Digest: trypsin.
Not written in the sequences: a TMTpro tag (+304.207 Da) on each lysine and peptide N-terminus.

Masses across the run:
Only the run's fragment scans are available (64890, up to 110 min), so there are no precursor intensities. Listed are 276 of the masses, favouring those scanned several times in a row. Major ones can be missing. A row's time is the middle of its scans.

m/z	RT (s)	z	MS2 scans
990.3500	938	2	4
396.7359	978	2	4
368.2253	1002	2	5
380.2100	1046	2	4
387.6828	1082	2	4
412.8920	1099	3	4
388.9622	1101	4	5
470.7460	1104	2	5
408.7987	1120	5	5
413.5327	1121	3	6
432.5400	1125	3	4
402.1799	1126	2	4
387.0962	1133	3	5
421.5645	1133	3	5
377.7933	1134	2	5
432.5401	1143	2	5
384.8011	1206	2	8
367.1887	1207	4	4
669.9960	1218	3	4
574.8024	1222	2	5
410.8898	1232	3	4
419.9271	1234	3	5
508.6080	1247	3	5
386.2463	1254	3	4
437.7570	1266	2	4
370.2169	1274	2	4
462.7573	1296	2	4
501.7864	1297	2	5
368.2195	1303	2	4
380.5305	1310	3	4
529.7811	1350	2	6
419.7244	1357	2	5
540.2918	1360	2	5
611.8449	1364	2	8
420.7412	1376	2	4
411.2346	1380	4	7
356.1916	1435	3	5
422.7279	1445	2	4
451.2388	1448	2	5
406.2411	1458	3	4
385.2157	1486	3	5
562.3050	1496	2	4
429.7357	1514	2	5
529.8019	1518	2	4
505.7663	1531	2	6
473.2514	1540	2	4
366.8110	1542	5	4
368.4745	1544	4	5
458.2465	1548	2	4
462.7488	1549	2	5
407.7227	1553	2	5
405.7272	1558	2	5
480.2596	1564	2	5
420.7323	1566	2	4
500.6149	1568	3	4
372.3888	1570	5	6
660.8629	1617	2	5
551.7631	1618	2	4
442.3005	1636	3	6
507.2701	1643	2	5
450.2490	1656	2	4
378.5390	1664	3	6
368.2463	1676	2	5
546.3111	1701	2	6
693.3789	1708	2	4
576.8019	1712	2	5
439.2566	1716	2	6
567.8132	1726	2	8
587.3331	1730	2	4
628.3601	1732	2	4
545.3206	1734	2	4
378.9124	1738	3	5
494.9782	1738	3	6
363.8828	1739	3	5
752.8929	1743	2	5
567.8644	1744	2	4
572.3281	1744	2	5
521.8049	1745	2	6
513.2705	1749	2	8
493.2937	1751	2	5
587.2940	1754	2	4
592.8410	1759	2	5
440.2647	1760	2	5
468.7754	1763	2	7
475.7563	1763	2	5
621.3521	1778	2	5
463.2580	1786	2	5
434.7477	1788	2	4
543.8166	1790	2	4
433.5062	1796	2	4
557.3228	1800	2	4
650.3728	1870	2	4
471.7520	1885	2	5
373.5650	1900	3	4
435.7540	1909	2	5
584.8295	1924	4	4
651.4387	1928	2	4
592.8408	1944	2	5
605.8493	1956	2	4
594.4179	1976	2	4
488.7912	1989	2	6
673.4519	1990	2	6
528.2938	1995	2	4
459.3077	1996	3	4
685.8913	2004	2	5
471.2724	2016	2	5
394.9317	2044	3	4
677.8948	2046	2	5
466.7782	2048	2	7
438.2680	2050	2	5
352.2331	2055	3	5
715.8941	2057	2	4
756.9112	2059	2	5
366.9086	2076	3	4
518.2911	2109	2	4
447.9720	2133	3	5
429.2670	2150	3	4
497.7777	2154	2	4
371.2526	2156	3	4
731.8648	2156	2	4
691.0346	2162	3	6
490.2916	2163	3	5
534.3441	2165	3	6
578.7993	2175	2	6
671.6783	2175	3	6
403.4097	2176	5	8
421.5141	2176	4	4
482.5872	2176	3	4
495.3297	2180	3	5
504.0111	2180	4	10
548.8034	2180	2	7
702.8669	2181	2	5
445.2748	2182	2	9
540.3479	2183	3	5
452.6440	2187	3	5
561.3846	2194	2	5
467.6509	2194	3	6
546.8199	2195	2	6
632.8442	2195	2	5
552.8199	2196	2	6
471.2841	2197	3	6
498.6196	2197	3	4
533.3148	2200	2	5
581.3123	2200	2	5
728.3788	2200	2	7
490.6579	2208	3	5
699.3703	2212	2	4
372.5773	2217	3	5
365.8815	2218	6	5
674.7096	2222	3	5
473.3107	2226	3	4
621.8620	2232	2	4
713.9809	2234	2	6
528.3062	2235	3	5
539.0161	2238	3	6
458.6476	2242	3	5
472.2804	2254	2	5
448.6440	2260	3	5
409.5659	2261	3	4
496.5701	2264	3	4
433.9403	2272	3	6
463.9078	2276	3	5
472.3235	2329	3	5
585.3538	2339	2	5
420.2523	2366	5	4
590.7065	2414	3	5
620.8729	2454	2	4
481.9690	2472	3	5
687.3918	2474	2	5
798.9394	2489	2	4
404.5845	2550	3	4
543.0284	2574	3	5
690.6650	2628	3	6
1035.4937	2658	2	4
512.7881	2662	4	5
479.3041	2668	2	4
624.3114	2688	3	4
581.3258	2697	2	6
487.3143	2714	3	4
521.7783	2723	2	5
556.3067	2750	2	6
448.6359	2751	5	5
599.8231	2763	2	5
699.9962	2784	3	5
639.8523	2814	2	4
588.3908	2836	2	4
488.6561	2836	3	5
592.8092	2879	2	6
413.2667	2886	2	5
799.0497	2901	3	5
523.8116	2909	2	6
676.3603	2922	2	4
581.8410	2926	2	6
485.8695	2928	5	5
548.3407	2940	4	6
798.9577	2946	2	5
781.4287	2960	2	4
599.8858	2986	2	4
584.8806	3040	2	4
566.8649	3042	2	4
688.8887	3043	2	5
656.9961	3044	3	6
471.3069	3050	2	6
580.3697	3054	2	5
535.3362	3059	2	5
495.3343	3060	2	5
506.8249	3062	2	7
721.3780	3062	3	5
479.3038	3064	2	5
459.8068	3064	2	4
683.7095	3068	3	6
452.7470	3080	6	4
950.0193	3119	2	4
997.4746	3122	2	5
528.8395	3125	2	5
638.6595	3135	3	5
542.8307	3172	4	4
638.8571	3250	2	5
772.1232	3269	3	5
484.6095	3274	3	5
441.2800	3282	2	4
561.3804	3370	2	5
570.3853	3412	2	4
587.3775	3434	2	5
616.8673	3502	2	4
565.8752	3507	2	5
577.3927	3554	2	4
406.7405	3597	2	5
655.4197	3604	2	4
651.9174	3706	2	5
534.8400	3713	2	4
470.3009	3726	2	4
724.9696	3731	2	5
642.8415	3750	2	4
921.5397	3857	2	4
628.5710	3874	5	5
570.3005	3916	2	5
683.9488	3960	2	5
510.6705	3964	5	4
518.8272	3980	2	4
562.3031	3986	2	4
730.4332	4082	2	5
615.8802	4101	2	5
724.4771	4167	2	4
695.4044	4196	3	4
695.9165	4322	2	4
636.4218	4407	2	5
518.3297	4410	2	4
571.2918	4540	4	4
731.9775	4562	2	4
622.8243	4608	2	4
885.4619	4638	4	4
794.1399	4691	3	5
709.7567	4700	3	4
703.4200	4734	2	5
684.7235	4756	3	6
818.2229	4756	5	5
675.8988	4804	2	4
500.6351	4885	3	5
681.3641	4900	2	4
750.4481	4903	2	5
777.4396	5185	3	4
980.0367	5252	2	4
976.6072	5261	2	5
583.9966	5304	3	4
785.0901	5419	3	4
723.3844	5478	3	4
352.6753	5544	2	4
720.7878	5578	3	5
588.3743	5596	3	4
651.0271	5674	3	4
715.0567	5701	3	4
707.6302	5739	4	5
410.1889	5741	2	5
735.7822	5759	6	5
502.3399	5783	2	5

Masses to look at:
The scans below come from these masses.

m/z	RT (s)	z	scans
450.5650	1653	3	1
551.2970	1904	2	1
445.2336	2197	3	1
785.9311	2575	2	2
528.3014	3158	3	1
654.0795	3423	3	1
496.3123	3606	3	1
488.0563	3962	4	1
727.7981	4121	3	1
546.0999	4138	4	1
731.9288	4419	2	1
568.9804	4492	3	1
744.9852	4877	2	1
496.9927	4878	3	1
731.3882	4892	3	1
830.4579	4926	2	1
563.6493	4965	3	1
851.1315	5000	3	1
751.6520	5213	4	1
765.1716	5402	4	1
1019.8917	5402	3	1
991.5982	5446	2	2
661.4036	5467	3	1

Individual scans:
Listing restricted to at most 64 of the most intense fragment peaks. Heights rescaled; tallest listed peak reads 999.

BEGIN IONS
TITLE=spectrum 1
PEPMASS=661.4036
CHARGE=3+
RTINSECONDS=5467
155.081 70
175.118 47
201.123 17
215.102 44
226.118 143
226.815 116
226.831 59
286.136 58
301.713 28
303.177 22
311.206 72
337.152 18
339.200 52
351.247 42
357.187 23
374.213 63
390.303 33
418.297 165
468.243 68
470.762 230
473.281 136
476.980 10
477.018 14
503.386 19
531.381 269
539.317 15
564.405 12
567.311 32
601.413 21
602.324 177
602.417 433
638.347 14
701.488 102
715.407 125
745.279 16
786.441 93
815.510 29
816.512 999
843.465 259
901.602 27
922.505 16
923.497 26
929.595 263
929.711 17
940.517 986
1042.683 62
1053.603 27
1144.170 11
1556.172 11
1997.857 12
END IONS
Assignments:
m/z 175.118: y1 +R
m/z 303.177: y2 +Q
m/z 374.213: y3 +A
m/z 473.281: y4 +V
m/z 602.324: y5 +E
m/z 715.407: y6 +I
m/z 786.441: y7 +A
m/z 843.465: y8 +G
m/z 940.517: y9 +P
m/z 470.762: y9^2
m/z 1053.603: y10 +L
m/z 418.297: b1 +L
m/z 531.381: b2 +I
m/z 602.417: b3 +A
m/z 701.488: b4 +V
m/z 816.512: b5 +D
m/z 929.595: b6 +L
m/z 1042.683: b7 +L
m/z 357.187: y3-NH3
m/z 922.505: y9-H2O
m/z 923.497: y9-NH3
m/z 390.303: a1
m/z 503.386: a2
m/z 901.602: a6
m/z 155.081: int PG
m/z 215.102: int VD
m/z 226.118: int PGA
m/z 286.136: int AVD
m/z 339.200: int LPGA
m/z 468.243: int PGAIE
m/z 567.311: int PGAIEV
Proposed peptides:
* LIAVDLLPGAIEVAQR (confidence 99%)

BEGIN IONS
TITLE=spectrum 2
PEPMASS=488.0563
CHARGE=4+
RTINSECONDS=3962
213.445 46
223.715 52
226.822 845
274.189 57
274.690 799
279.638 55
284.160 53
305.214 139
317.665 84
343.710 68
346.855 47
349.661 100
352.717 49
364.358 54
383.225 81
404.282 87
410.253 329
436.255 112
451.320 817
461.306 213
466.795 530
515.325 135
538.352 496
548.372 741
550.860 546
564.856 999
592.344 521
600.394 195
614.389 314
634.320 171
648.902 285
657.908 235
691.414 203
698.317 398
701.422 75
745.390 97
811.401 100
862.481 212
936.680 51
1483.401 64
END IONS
Assignments:
m/z 451.320: y1 +K
m/z 548.372: y2 +P
m/z 274.690: y2^2
m/z 410.253: b5^2
m/z 466.795: b6^2 +I
m/z 515.325: b7^2 +P
m/z 564.856: b8^2 +V
m/z 614.389: b9^2 +V
m/z 657.908: b10^2 +S
m/z 701.422: b11^2 +S
m/z 352.717: y4-H2O^2
m/z 648.902: b10-H2O^2
m/z 305.214: cleaved tag
Proposed peptides:
* SASIRIPVVSSPK (confidence 99%)

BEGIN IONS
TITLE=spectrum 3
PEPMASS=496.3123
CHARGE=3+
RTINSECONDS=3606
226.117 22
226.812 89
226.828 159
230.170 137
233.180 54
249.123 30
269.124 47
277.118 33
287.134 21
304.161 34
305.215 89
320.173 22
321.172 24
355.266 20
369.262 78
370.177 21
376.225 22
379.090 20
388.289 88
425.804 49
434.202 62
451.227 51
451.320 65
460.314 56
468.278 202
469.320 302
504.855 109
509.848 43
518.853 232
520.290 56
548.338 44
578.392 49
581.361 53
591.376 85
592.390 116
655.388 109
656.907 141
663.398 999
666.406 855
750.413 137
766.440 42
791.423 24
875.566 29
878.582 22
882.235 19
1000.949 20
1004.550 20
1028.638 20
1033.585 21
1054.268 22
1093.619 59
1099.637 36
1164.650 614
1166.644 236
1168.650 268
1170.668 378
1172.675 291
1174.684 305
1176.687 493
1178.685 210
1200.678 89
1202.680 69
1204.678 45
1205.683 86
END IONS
Assignments:
m/z 304.161: y2 +ER
m/z 451.227: y3 +F
m/z 226.117: y3^2
m/z 750.413: y6 +LSV
m/z 369.262: b1^2 +K
m/z 425.804: b2^2 +L
m/z 469.320: b3^2 +S
m/z 518.853: b4^2 +V
m/z 592.390: b5^2 +F
m/z 656.907: b6^2 +E
m/z 287.134: y2-NH3
m/z 434.202: y3-NH3
m/z 460.314: b3-H2O^2
m/z 509.848: b4-H2O^2
m/z 305.215: cleaved tag
Proposed peptides:
* KLSVFER (confidence 95%)

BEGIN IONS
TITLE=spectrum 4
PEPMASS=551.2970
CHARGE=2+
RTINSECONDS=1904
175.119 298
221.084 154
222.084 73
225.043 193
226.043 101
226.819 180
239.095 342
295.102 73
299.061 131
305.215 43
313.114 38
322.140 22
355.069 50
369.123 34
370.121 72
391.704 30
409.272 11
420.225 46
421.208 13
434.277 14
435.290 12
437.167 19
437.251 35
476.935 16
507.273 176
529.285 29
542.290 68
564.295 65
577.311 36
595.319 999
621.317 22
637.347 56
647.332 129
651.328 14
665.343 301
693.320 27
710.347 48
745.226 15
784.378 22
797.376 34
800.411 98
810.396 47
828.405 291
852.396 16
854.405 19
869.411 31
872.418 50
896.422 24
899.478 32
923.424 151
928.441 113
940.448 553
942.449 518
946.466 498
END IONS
Assignments:
m/z 175.119: y1 +R
m/z 437.251: y3 +YV
m/z 595.319: y5 +GT
m/z 710.347: y6 +D
m/z 507.273: b2 +SD
m/z 564.295: b3 +G
m/z 665.343: b4 +T
m/z 828.405: b5 +Y
m/z 420.225: y3-NH3
m/z 577.311: y5-H2O
m/z 693.320: y6-NH3
m/z 647.332: b4-H2O
m/z 810.396: b5-H2O
m/z 637.347: a4
m/z 800.411: a5
m/z 542.290: precursor-H2O^2
m/z 322.140: int GTY
m/z 421.208: int GTYV
m/z 437.167: int DGTY
m/z 305.215: cleaved tag
Proposed peptides:
* SDGTYVR (confidence 99%)

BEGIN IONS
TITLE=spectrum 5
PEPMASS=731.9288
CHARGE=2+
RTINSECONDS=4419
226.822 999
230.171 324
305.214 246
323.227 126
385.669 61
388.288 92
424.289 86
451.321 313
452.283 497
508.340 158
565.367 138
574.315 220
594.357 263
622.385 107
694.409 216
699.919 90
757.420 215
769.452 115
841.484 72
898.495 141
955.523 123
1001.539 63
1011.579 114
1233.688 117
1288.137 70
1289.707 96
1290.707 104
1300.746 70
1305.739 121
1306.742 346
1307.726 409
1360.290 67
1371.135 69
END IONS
Assignments:
m/z 451.321: y1 +K
m/z 508.340: y2 +G
m/z 622.385: y3 +N
m/z 769.452: y4 +F
m/z 898.495: y5 +E
m/z 1011.579: y6 +I
m/z 452.283: b1 +F
m/z 565.367: b2 +I
m/z 694.409: b3 +E
m/z 841.484: b4 +F
m/z 955.523: b5 +N
m/z 424.289: a1
m/z 305.214: cleaved tag
Proposed peptides:
* FIEFNGK (confidence 99%)

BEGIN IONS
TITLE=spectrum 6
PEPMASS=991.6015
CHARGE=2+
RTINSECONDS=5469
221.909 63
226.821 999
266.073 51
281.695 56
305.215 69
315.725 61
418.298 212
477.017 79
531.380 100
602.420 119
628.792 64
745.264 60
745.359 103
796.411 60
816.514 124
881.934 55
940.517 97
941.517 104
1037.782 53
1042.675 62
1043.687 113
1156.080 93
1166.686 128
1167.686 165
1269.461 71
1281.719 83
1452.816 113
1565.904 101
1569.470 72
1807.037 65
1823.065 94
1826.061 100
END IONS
The same neutral mass as scan 1, at another charge and at about the same time. The peaks in common include scan 1's b1, b2, b3, b5, b7 and y9.
Assignments:
m/z 940.517: y9
m/z 1166.686: y11 +LL
m/z 1281.719: y12 +D
m/z 418.298: b1 +L
m/z 531.380: b2 +I
m/z 602.420: b3 +A
m/z 816.514: b5 +VD
m/z 1042.675: b7 +LL
m/z 305.215: cleaved tag
m/z 941.517: y9 13C
m/z 1167.686: y11 13C
Proposed peptides:
* LIAVDLLPGAIEVAQR (confidence 90%)

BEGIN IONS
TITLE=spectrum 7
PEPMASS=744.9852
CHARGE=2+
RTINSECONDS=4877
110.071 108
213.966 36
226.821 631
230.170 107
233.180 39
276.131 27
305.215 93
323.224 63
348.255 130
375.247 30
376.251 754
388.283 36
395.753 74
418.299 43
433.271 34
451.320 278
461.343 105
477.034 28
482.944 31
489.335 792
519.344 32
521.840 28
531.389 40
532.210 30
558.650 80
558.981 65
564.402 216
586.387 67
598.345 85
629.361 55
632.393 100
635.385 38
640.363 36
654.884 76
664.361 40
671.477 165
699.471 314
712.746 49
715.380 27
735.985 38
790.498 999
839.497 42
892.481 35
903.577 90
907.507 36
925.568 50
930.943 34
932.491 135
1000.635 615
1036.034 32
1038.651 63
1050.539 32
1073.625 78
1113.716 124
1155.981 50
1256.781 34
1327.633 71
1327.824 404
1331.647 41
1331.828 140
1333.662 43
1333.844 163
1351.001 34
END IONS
Assignments:
m/z 451.320: y1 +K
m/z 564.402: y2 +L
m/z 790.498: y4 +PE
m/z 395.753: y4^2
m/z 903.577: y5 +L
m/z 1000.635: y6 +P
m/z 1113.716: y7 +L
m/z 376.251: b1 +A
m/z 489.335: b2 +L
m/z 586.387: b3 +P
m/z 699.471: b4 +L
m/z 925.568: b6 +PE
m/z 1038.651: b7 +L
m/z 348.255: a1
m/z 461.343: a2
m/z 671.477: a4
m/z 735.985: precursor-H2O^2
m/z 305.215: cleaved tag
Proposed peptides:
* ALPLPELK (confidence 99%)

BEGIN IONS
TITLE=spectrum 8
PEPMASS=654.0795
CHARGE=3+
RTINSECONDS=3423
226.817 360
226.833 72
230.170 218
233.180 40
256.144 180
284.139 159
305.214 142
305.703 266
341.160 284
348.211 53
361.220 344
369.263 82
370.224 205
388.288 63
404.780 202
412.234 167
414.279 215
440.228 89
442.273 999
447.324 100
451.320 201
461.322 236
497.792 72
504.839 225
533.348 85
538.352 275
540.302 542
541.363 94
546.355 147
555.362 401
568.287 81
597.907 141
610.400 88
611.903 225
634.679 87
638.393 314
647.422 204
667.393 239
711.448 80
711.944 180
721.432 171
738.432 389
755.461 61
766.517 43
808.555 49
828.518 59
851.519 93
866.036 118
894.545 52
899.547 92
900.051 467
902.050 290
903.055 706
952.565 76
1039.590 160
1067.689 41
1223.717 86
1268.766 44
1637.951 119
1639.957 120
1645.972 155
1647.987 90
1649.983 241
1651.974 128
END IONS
Assignments:
m/z 451.320: y1 +K
m/z 538.352: y2 +S
m/z 667.393: y3 +E
m/z 738.432: y4 +A
m/z 851.519: y5 +I
m/z 952.565: y6 +T
m/z 1039.590: y7 +S
m/z 1223.717: y9 +AI
m/z 369.263: b1^2 +K
m/z 808.555: b2 +A
m/z 404.780: b2^2
m/z 461.322: b3^2 +I
m/z 504.839: b4^2 +S
m/z 555.362: b5^2 +T
m/z 611.903: b6^2 +I
m/z 647.422: b7^2 +A
m/z 711.944: b8^2 +E
m/z 755.461: b9^2 +S
m/z 546.355: b5-H2O^2
m/z 305.214: cleaved tag
Proposed peptides:
* KAISTIAESK (confidence 99%)

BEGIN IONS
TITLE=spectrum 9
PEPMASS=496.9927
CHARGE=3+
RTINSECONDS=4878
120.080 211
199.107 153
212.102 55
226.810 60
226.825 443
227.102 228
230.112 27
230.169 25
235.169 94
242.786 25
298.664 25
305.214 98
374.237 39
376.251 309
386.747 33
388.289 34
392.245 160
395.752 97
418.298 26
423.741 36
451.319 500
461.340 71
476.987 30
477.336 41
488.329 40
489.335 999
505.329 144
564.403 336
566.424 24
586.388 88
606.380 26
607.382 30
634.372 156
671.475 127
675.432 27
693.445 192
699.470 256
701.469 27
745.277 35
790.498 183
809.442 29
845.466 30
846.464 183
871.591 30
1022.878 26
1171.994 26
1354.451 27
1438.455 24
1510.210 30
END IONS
Same neutral mass as scan 7, in a different charge state and at about the same time. Recurring here: scan 7's b1, b2, b3, b4, y1, y2, y4 and y4^2.
Assignments:
m/z 451.319: y1 +K
m/z 564.403: y2 +L
m/z 693.445: y3 +E
m/z 790.498: y4 +P
m/z 395.752: y4^2
m/z 376.251: b1 +A
m/z 489.335: b2 +L
m/z 586.388: b3 +P
m/z 699.470: b4 +L
m/z 675.432: y3-H2O
m/z 386.747: y4-H2O^2
m/z 461.340: a2
m/z 671.475: a4
m/z 199.107: int PE-CO
m/z 227.102: int PE
m/z 305.214: cleaved tag
Proposed peptides:
* ALPLPELK (confidence 99%)

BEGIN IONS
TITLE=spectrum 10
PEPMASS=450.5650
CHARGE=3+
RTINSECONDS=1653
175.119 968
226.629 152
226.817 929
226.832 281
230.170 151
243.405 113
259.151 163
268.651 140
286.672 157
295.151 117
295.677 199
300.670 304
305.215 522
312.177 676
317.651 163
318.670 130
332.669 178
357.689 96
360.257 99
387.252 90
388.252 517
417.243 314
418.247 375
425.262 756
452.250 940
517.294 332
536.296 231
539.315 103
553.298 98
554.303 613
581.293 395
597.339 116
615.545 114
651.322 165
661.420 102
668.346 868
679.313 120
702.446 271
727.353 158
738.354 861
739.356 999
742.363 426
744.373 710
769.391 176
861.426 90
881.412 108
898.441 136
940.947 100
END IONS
Assignments:
m/z 175.119: y1 +R
m/z 312.177: y2 +H
m/z 425.262: y3 +L
m/z 554.303: y4 +E
m/z 668.346: y5 +N
m/z 769.391: y6 +T
m/z 898.441: y7 +E
m/z 452.250: b1 +M(+15.99)
m/z 581.293: b2 +E
m/z 295.151: y2-NH3
m/z 536.296: y4-H2O
m/z 268.651: y4-H2O^2
m/z 651.322: y5-NH3
m/z 881.412: y7-NH3
m/z 517.294: b2-CH4SO
m/z 861.426: b5-CH4SO
m/z 553.298: a2
m/z 305.215: cleaved tag
Proposed peptides:
* M(+15.99)ETNELHR (confidence 99%)

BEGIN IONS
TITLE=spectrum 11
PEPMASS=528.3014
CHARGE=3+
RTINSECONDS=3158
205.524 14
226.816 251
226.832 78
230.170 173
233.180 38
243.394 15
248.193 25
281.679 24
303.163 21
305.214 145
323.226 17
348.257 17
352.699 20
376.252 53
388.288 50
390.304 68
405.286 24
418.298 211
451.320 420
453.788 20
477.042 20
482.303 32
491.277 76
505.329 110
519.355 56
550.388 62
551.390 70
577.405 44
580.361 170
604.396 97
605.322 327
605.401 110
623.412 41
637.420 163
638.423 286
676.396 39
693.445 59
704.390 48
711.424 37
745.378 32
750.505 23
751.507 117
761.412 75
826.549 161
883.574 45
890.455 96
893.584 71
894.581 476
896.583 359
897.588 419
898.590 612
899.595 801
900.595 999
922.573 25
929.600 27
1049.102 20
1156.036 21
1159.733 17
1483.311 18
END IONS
Assignments:
m/z 451.320: y1 +K
m/z 580.361: y2 +E
m/z 693.445: y3 +L
m/z 453.788: y5^2 +VN
m/z 376.252: b1 +A
m/z 491.277: b2 +D
m/z 890.455: b6
m/z 281.679: y2-H2O^2
m/z 348.257: a1
m/z 305.214: cleaved tag
Proposed peptides:
* ADEGVNLEK (confidence 90%)

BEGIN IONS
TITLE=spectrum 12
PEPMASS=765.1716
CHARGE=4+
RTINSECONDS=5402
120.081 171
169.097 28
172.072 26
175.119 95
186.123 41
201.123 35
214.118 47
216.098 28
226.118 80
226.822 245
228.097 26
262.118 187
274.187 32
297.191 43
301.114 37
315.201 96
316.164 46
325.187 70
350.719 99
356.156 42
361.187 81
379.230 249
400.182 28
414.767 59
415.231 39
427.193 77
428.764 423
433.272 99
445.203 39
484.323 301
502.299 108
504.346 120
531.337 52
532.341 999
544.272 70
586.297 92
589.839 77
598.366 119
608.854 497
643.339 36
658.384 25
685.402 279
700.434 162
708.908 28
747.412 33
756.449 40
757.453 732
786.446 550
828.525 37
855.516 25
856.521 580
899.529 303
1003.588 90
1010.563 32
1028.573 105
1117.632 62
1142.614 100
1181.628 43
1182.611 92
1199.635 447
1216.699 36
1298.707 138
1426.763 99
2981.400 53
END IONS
Assignments:
m/z 175.119: y1 +R
m/z 274.187: y2 +V
m/z 484.323: y4 +PL
m/z 598.366: y5 +N
m/z 685.402: y6 +S
m/z 786.446: y7 +T
m/z 899.529: y8 +L
m/z 1028.573: y9 +E
m/z 1142.614: y10 +N
m/z 1199.635: y11 +G
m/z 1298.707: y12 +V
m/z 1426.763: y14 +GA
m/z 433.272: b2 +AG
m/z 532.341: b3 +V
m/z 700.434: b5 +PA
m/z 757.453: b6 +G
m/z 856.521: b7 +V
m/z 1003.588: b8 +F
m/z 1117.632: b9 +N
m/z 1216.699: b10 +V
m/z 1010.563: y9-H2O
m/z 1181.628: y11-H2O
m/z 1182.611: y11-NH3
m/z 504.346: a3
m/z 828.525: a7
m/z 169.097: int PA
m/z 172.072: int GN
m/z 186.123: int NV-CO
m/z 201.123: int VT
m/z 214.118: int NV
m/z 216.098: int GSA
m/z 226.118: int PAG
m/z 262.118: int FN
m/z 301.114: int GNE
m/z 325.187: int NPL
m/z 361.187: int VFN
m/z 400.182: int VGNE
m/z 586.297: int PAGVFN
m/z 120.081: imm. F
Proposed peptides:
* AGVPAGVFNVVTGSAGAVGNELTSNPLVR (confidence 99%)

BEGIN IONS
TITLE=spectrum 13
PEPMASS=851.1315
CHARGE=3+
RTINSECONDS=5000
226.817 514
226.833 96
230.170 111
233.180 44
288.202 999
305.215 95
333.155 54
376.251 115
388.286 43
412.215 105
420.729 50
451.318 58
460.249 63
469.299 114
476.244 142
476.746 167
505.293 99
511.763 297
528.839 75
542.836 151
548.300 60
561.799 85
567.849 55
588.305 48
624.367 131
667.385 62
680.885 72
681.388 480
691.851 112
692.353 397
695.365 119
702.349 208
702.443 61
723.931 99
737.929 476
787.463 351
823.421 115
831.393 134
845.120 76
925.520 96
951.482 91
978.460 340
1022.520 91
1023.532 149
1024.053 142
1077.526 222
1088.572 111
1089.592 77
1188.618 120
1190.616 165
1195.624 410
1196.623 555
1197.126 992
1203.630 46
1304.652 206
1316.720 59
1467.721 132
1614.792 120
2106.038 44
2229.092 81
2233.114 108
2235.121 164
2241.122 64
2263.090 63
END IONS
Assignments:
m/z 288.202: y2 +LR
m/z 460.249: y4 +GD
m/z 588.305: y5 +Q
m/z 702.349: y6 +N
m/z 831.393: y7 +E
m/z 978.460: y8 +F
m/z 1077.526: y9 +V
m/z 1190.616: y10 +L
m/z 1304.652: y11 +N
m/z 1467.721: y12 +Y
m/z 1614.792: y13 +F
m/z 1024.053: y14^2 +K
m/z 1088.572: y15^2 +E
m/z 376.251: b1 +A
m/z 505.293: b2 +E
m/z 469.299: b3^2 +K
m/z 542.836: b4^2 +F
m/z 624.367: b5^2 +Y
m/z 681.388: b6^2 +N
m/z 737.929: b7^2 +L
m/z 787.463: b8^2 +V
m/z 925.520: b10^2 +FE
m/z 845.120: precursor-H2O^3
m/z 305.215: cleaved tag
Proposed peptides:
* AEKFYNLVFENQGDLR (confidence 99%)

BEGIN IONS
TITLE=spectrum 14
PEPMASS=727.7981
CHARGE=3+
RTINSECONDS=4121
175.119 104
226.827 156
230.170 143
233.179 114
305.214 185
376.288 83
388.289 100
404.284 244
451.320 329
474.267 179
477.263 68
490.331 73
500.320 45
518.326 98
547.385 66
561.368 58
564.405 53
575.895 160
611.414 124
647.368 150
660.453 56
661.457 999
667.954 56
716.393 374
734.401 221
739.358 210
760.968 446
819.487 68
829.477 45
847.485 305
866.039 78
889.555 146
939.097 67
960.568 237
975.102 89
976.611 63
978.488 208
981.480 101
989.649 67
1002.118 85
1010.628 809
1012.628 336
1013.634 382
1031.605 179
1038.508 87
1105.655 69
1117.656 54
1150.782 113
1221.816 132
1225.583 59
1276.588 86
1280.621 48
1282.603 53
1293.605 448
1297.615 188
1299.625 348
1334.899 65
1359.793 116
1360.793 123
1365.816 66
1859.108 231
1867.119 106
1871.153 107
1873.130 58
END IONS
Assignments:
m/z 451.320: y1 +K
m/z 564.405: y2 +I
m/z 661.457: y3 +P
m/z 547.385: y4^2 +K
m/z 1150.782: y5 +G
m/z 575.895: y5^2
m/z 1221.816: y6 +A
m/z 611.414: y6^2
m/z 1334.899: y7 +L
m/z 667.954: y7^2
m/z 889.555: y11^2
m/z 404.284: b1 +V
m/z 518.326: b2 +N
m/z 647.368: b3 +E
m/z 734.401: b4 +S
m/z 847.485: b5 +L
m/z 960.568: b6 +L
m/z 1031.605: b7 +A
m/z 760.968: b9^2 +GK
m/z 866.039: b11^2 +PI
m/z 500.320: b2-H2O
m/z 716.393: b4-H2O
m/z 829.477: b5-H2O
m/z 376.288: a1
m/z 490.331: a2
m/z 819.487: a5
m/z 561.368: int AGK
m/z 305.214: cleaved tag
Proposed peptides:
* VNESLLAGKPIK (confidence 99%)

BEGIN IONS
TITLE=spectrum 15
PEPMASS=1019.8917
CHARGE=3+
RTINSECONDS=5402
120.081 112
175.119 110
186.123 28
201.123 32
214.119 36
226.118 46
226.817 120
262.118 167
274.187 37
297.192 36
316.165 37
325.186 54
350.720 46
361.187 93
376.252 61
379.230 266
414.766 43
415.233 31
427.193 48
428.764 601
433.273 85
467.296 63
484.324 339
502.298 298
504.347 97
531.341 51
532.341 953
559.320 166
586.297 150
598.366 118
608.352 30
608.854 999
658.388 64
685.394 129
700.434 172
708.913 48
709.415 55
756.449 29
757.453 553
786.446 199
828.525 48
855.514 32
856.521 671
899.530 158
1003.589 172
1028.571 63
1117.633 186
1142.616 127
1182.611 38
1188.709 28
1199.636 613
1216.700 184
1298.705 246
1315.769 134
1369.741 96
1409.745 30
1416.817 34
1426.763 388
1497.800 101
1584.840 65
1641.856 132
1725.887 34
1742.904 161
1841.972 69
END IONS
Same neutral mass as scan 12, at another charge and at about the same time. The peaks in common include that scan's y6, y7, y8, y9, y10, y11, y12 and y14.
Assignments:
m/z 175.119: y1 +R
m/z 274.187: y2 +V
m/z 484.324: y4 +PL
m/z 598.366: y5 +N
m/z 685.394: y6 +S
m/z 786.446: y7 +T
m/z 899.530: y8 +L
m/z 1028.571: y9 +E
m/z 1142.616: y10 +N
m/z 1199.636: y11 +G
m/z 1298.705: y12 +V
m/z 1369.741: y13 +A
m/z 1426.763: y14 +G
m/z 1497.800: y15 +A
m/z 1584.840: y16 +S
m/z 1641.856: y17 +G
m/z 1742.904: y18 +T
m/z 1841.972: y19 +V
m/z 376.252: b1 +A
m/z 433.273: b2 +G
m/z 532.341: b3 +V
m/z 700.434: b5 +PA
m/z 757.453: b6 +G
m/z 856.521: b7 +V
m/z 1003.589: b8 +F
m/z 1117.633: b9 +N
m/z 1216.700: b10 +V
m/z 1315.769: b11 +V
m/z 1416.817: b12 +T
m/z 467.296: y4-NH3
m/z 1182.611: y11-NH3
m/z 1409.745: y14-NH3
m/z 1725.887: y18-NH3
m/z 504.347: a3
m/z 828.525: a7
m/z 1188.709: a10
m/z 186.123: int NV-CO
m/z 201.123: int VT
m/z 214.119: int NV
m/z 226.118: int PAG
m/z 262.118: int FN
m/z 325.186: int NPL
m/z 361.187: int VFN
m/z 586.297: int PAGVFN
m/z 120.081: imm. F
Proposed peptides:
* AGVPAGVFNVVTGSAGAVGNELTSNPLVR (confidence 99%)

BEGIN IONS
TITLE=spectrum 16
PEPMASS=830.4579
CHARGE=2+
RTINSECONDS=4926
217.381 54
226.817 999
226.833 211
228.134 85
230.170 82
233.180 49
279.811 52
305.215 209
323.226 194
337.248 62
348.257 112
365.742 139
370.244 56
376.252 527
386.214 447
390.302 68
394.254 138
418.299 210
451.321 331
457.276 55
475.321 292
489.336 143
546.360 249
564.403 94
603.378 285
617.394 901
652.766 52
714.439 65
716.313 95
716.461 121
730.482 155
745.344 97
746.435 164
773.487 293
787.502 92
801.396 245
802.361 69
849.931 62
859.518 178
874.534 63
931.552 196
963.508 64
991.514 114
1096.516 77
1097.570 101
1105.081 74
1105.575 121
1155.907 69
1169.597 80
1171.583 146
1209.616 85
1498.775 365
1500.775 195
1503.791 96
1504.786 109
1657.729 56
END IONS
Assignments: nothing assigned
Proposed peptides: no reliable match

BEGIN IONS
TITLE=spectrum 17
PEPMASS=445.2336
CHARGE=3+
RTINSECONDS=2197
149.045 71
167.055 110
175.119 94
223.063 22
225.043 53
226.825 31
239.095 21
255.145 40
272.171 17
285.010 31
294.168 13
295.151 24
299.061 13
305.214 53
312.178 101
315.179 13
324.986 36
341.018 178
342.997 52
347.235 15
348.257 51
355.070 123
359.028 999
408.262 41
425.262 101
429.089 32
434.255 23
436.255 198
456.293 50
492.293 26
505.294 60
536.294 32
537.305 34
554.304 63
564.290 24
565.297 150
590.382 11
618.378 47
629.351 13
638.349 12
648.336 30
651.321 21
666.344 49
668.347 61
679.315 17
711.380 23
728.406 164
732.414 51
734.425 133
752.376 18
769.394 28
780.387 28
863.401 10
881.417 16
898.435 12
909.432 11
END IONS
Relative to scan 10, the neutral mass is about 15.99 Da lighter. Recurring here: that scan's y1, y2, y3, y4, y5, y6 and y7. Shifted by that mass: that scan's b1 to 436.255, b2 to 565.297.
Assignments:
m/z 175.119: y1 +R
m/z 312.178: y2 +H
m/z 425.262: y3 +L
m/z 554.304: y4 +E
m/z 668.347: y5 +N
m/z 769.394: y6 +T
m/z 898.435: y7 +E
m/z 436.255: b1 +M
m/z 565.297: b2 +E
m/z 666.344: b3 +T
m/z 780.387: b4 +N
m/z 909.432: b5 +E
m/z 294.168: y2-H2O
m/z 295.151: y2-NH3
m/z 536.294: y4-H2O
m/z 651.321: y5-NH3
m/z 881.417: y7-NH3
m/z 648.336: b3-H2O
m/z 408.262: a1
m/z 537.305: a2
m/z 638.349: a3
m/z 305.214: cleaved tag
Proposed peptides:
* METNELHR (confidence 99%)

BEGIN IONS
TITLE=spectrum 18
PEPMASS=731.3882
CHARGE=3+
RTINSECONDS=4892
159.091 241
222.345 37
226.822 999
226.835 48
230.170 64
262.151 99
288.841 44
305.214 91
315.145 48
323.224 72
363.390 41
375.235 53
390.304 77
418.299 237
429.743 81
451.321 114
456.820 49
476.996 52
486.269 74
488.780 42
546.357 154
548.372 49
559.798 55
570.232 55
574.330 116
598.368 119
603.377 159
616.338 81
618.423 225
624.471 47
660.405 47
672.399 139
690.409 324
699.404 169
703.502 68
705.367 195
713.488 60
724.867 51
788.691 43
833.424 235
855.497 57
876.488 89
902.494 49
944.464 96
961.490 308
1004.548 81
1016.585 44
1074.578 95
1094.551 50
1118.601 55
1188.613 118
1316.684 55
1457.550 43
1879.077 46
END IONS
Assignments:
m/z 262.151: y2 +SR
m/z 375.235: y3 +L
m/z 574.330: y5 +AQ
m/z 705.367: y6 +M
m/z 833.424: y7 +Q
m/z 961.490: y8 +Q
m/z 1074.578: y9 +L
m/z 1188.613: y10 +N
m/z 1316.684: y11 +Q
m/z 418.299: b1 +L
m/z 546.357: b2 +Q
m/z 603.377: b3 +G
m/z 690.409: b4 +S
m/z 876.488: b5 +W
m/z 1004.548: b6 +Q
m/z 1118.601: b7 +N
m/z 486.269: y4-NH3
m/z 944.464: y8-NH3
m/z 672.399: b4-H2O
m/z 390.304: a1
m/z 315.145: int WQ
m/z 159.091: imm. W
m/z 305.214: cleaved tag
Proposed peptides:
* LQGSWQNLQQMAQLSR (confidence 99%)

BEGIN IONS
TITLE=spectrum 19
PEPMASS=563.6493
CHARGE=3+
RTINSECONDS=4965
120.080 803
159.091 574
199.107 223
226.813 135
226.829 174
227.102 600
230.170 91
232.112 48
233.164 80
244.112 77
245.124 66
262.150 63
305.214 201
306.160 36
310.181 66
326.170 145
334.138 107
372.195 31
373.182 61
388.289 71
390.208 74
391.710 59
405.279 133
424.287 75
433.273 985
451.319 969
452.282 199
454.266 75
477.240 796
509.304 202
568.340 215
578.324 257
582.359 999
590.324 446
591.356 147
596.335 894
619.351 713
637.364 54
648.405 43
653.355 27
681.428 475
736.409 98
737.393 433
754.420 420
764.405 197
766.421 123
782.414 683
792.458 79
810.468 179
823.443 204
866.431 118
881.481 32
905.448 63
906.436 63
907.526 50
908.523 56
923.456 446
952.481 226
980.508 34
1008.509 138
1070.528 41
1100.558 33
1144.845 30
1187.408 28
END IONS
Assignments:
m/z 451.319: y1 +K
m/z 582.359: y2 +M
m/z 681.428: y3 +V
m/z 810.468: y4 +E
m/z 907.526: y5 +P
m/z 454.266: y5^2
m/z 452.282: b1 +F
m/z 509.304: b2 +G
m/z 596.335: b3 +S
m/z 782.414: b4 +W
m/z 1008.509: b6 +PE
m/z 792.458: y4-H2O
m/z 578.324: b3-H2O
m/z 764.405: b4-H2O
m/z 424.287: a1
m/z 568.340: a3
m/z 754.420: a4
m/z 980.508: a6
m/z 199.107: int PE-CO
m/z 227.102: int PE
m/z 326.170: int PEV
m/z 120.080: imm. F
m/z 159.091: imm. W
m/z 305.214: cleaved tag
m/z 908.523: y5 13C
Proposed peptides:
* FGSWPEVMK (confidence 99%)
Another precursor seems to contribute: QWFGEFISQSR (3+), giving y2 262.150, y3 390.208, y4 477.240, y5 590.324, b2 619.351, y6 737.393, b3 766.421, b4 823.443, y7 866.431, y8 923.456, b5 952.481, y9 1070.528

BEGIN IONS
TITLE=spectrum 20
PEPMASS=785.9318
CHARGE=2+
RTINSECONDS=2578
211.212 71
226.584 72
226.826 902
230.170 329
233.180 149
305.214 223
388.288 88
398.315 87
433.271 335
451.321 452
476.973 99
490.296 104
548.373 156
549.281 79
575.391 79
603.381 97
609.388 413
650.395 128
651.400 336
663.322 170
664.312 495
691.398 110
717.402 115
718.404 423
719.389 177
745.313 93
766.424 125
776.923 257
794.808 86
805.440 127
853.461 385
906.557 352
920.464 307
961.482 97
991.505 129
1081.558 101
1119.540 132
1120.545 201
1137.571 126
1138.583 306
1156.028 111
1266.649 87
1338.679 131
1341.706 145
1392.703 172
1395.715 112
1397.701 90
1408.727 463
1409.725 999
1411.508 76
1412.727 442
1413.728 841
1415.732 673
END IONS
Assignments:
m/z 451.321: y1 +K
m/z 651.400: y3 +AE
m/z 766.424: y4 +D
m/z 853.461: y5 +S
m/z 1081.558: y7 +LD
m/z 1138.583: y8 +G
m/z 433.271: b1 +Q
m/z 490.296: b2 +G
m/z 603.381: b3 +L
m/z 718.404: b4 +D
m/z 805.440: b5 +S
m/z 920.464: b6 +D
m/z 991.505: b7 +A
m/z 1120.545: b8 +E
m/z 575.391: a3
m/z 776.923: precursor-H2O^2
m/z 305.214: cleaved tag
Proposed peptides:
* QGLDSDAEK (confidence 99%)

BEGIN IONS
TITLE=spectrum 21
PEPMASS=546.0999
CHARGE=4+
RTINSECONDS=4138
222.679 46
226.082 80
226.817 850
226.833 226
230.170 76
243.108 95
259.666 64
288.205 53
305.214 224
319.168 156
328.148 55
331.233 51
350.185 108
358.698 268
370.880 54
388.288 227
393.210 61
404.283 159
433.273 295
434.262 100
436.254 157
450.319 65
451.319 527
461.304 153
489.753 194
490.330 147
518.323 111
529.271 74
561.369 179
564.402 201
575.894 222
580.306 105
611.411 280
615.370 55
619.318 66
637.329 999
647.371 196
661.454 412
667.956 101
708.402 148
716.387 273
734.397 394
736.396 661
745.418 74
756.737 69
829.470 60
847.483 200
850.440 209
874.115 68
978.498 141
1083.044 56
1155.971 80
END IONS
The same neutral mass as scan 14, in a different charge state and at about the same time. The peaks in common include scan 14's b4, b5, y1, y2, y3, y5^2, y6^2 and y7^2.
Assignments:
m/z 451.319: y1 +K
m/z 564.402: y2 +I
m/z 661.454: y3 +P
m/z 331.233: y3^2
m/z 575.894: y5^2 +GK
m/z 611.411: y6^2 +A
m/z 667.956: y7^2 +L
m/z 404.283: b1 +V
m/z 518.323: b2 +N
m/z 647.371: b3 +E
m/z 734.397: b4 +S
m/z 847.483: b5 +L
m/z 716.387: b4-H2O
m/z 829.470: b5-H2O
m/z 490.330: a2
m/z 561.369: int AGK
m/z 305.214: cleaved tag
Proposed peptides:
* VNESLLAGKPIK (confidence 99%)

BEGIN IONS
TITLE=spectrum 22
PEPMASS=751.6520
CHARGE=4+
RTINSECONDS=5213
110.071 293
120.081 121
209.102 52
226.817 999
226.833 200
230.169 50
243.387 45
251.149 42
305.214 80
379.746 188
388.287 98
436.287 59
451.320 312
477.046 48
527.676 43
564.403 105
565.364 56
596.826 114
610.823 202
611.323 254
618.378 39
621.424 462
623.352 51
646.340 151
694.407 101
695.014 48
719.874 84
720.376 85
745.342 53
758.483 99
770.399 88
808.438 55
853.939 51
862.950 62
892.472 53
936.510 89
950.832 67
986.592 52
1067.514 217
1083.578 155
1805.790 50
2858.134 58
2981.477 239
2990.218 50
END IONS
Assignments:
m/z 451.320: y1 +K
m/z 564.403: y2 +L
m/z 621.424: y3 +G
m/z 758.483: y4 +H
m/z 379.746: y4^2
m/z 436.287: y5^2 +L
m/z 986.592: y6 +D
m/z 892.472: y13^2
m/z 565.364: b2 +FL
m/z 694.407: b3 +E
m/z 936.510: b6 +QGG
m/z 1083.578: b7 +F
m/z 610.823: b8^2 +H
m/z 646.340: b9^2 +A
m/z 719.874: b10^2 +F
m/z 770.399: b11^2 +T
m/z 209.102: int HA
m/z 251.149: int LH
m/z 110.071: imm. H
m/z 120.081: imm. F
m/z 305.214: cleaved tag
m/z 611.323: b8^2 13C
m/z 720.376: b10^2 13C
Proposed peptides:
* FLEQGGFHAFTTTFEDLHGLK (confidence 99%)

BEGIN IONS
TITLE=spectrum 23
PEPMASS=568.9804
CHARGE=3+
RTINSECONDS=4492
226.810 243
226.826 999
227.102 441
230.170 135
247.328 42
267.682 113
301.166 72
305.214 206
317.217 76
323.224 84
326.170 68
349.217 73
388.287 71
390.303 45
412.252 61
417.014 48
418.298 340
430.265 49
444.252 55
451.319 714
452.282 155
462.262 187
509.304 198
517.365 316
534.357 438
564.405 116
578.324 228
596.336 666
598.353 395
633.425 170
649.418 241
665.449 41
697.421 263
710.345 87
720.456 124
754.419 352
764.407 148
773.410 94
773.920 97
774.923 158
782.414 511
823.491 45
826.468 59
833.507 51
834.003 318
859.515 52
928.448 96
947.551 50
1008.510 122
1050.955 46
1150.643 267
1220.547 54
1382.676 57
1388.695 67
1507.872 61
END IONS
Compared with scan 19, this peptide measures about 15.99 Da heavier. Recurring here: scan 19's b1, b2, b3, b4, b6 and y1. Shifted by that mass, divided by the ion's charge: scan 19's y2 to 598.353, y3 to 697.421, y4 to 826.468, y5^2 to 462.262.
Assignments:
m/z 451.319: y1 +K
m/z 598.353: y2 +M(+15.99)
m/z 697.421: y3 +V
m/z 349.217: y3^2
m/z 826.468: y4 +E
m/z 462.262: y5^2 +P
m/z 452.282: b1 +F
m/z 509.304: b2 +G
m/z 596.336: b3 +S
m/z 782.414: b4 +W
m/z 1008.510: b6 +PE
m/z 534.357: y2-CH4SO
m/z 633.425: y3-CH4SO
m/z 317.217: y3-CH4SO^2
m/z 859.515: y5-CH4SO
m/z 430.265: y5-CH4SO^2
m/z 578.324: b3-H2O
m/z 764.407: b4-H2O
m/z 754.419: a4
m/z 326.170: int PEV
m/z 305.214: cleaved tag
Proposed peptides:
* FGSWPEVM(+15.99)K (confidence 99%)

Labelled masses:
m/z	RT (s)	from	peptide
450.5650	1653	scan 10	M(+15.99)ETNELHR
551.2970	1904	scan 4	SDGTYVR
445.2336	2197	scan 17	METNELHR
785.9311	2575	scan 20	QGLDSDAEK
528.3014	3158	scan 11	ADEGVNLEK
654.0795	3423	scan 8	KAISTIAESK
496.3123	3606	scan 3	KLSVFER
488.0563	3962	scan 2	SASIRIPVVSSPK
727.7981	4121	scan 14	VNESLLAGKPIK
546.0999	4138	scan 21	VNESLLAGKPIK
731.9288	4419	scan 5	FIEFNGK
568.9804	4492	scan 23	FGSWPEVM(+15.99)K
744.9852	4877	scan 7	ALPLPELK
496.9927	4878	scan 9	ALPLPELK
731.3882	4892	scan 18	LQGSWQNLQQMAQLSR
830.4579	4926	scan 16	unassigned
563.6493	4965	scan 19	FGSWPEVMK
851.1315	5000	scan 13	AEKFYNLVFENQGDLR
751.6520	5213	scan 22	FLEQGGFHAFTTTFEDLHGLK
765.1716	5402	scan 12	AGVPAGVFNVVTGSAGAVGNELTSNPLVR
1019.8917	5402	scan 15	AGVPAGVFNVVTGSAGAVGNELTSNPLVR
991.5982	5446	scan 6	LIAVDLLPGAIEVAQR
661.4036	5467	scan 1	LIAVDLLPGAIEVAQR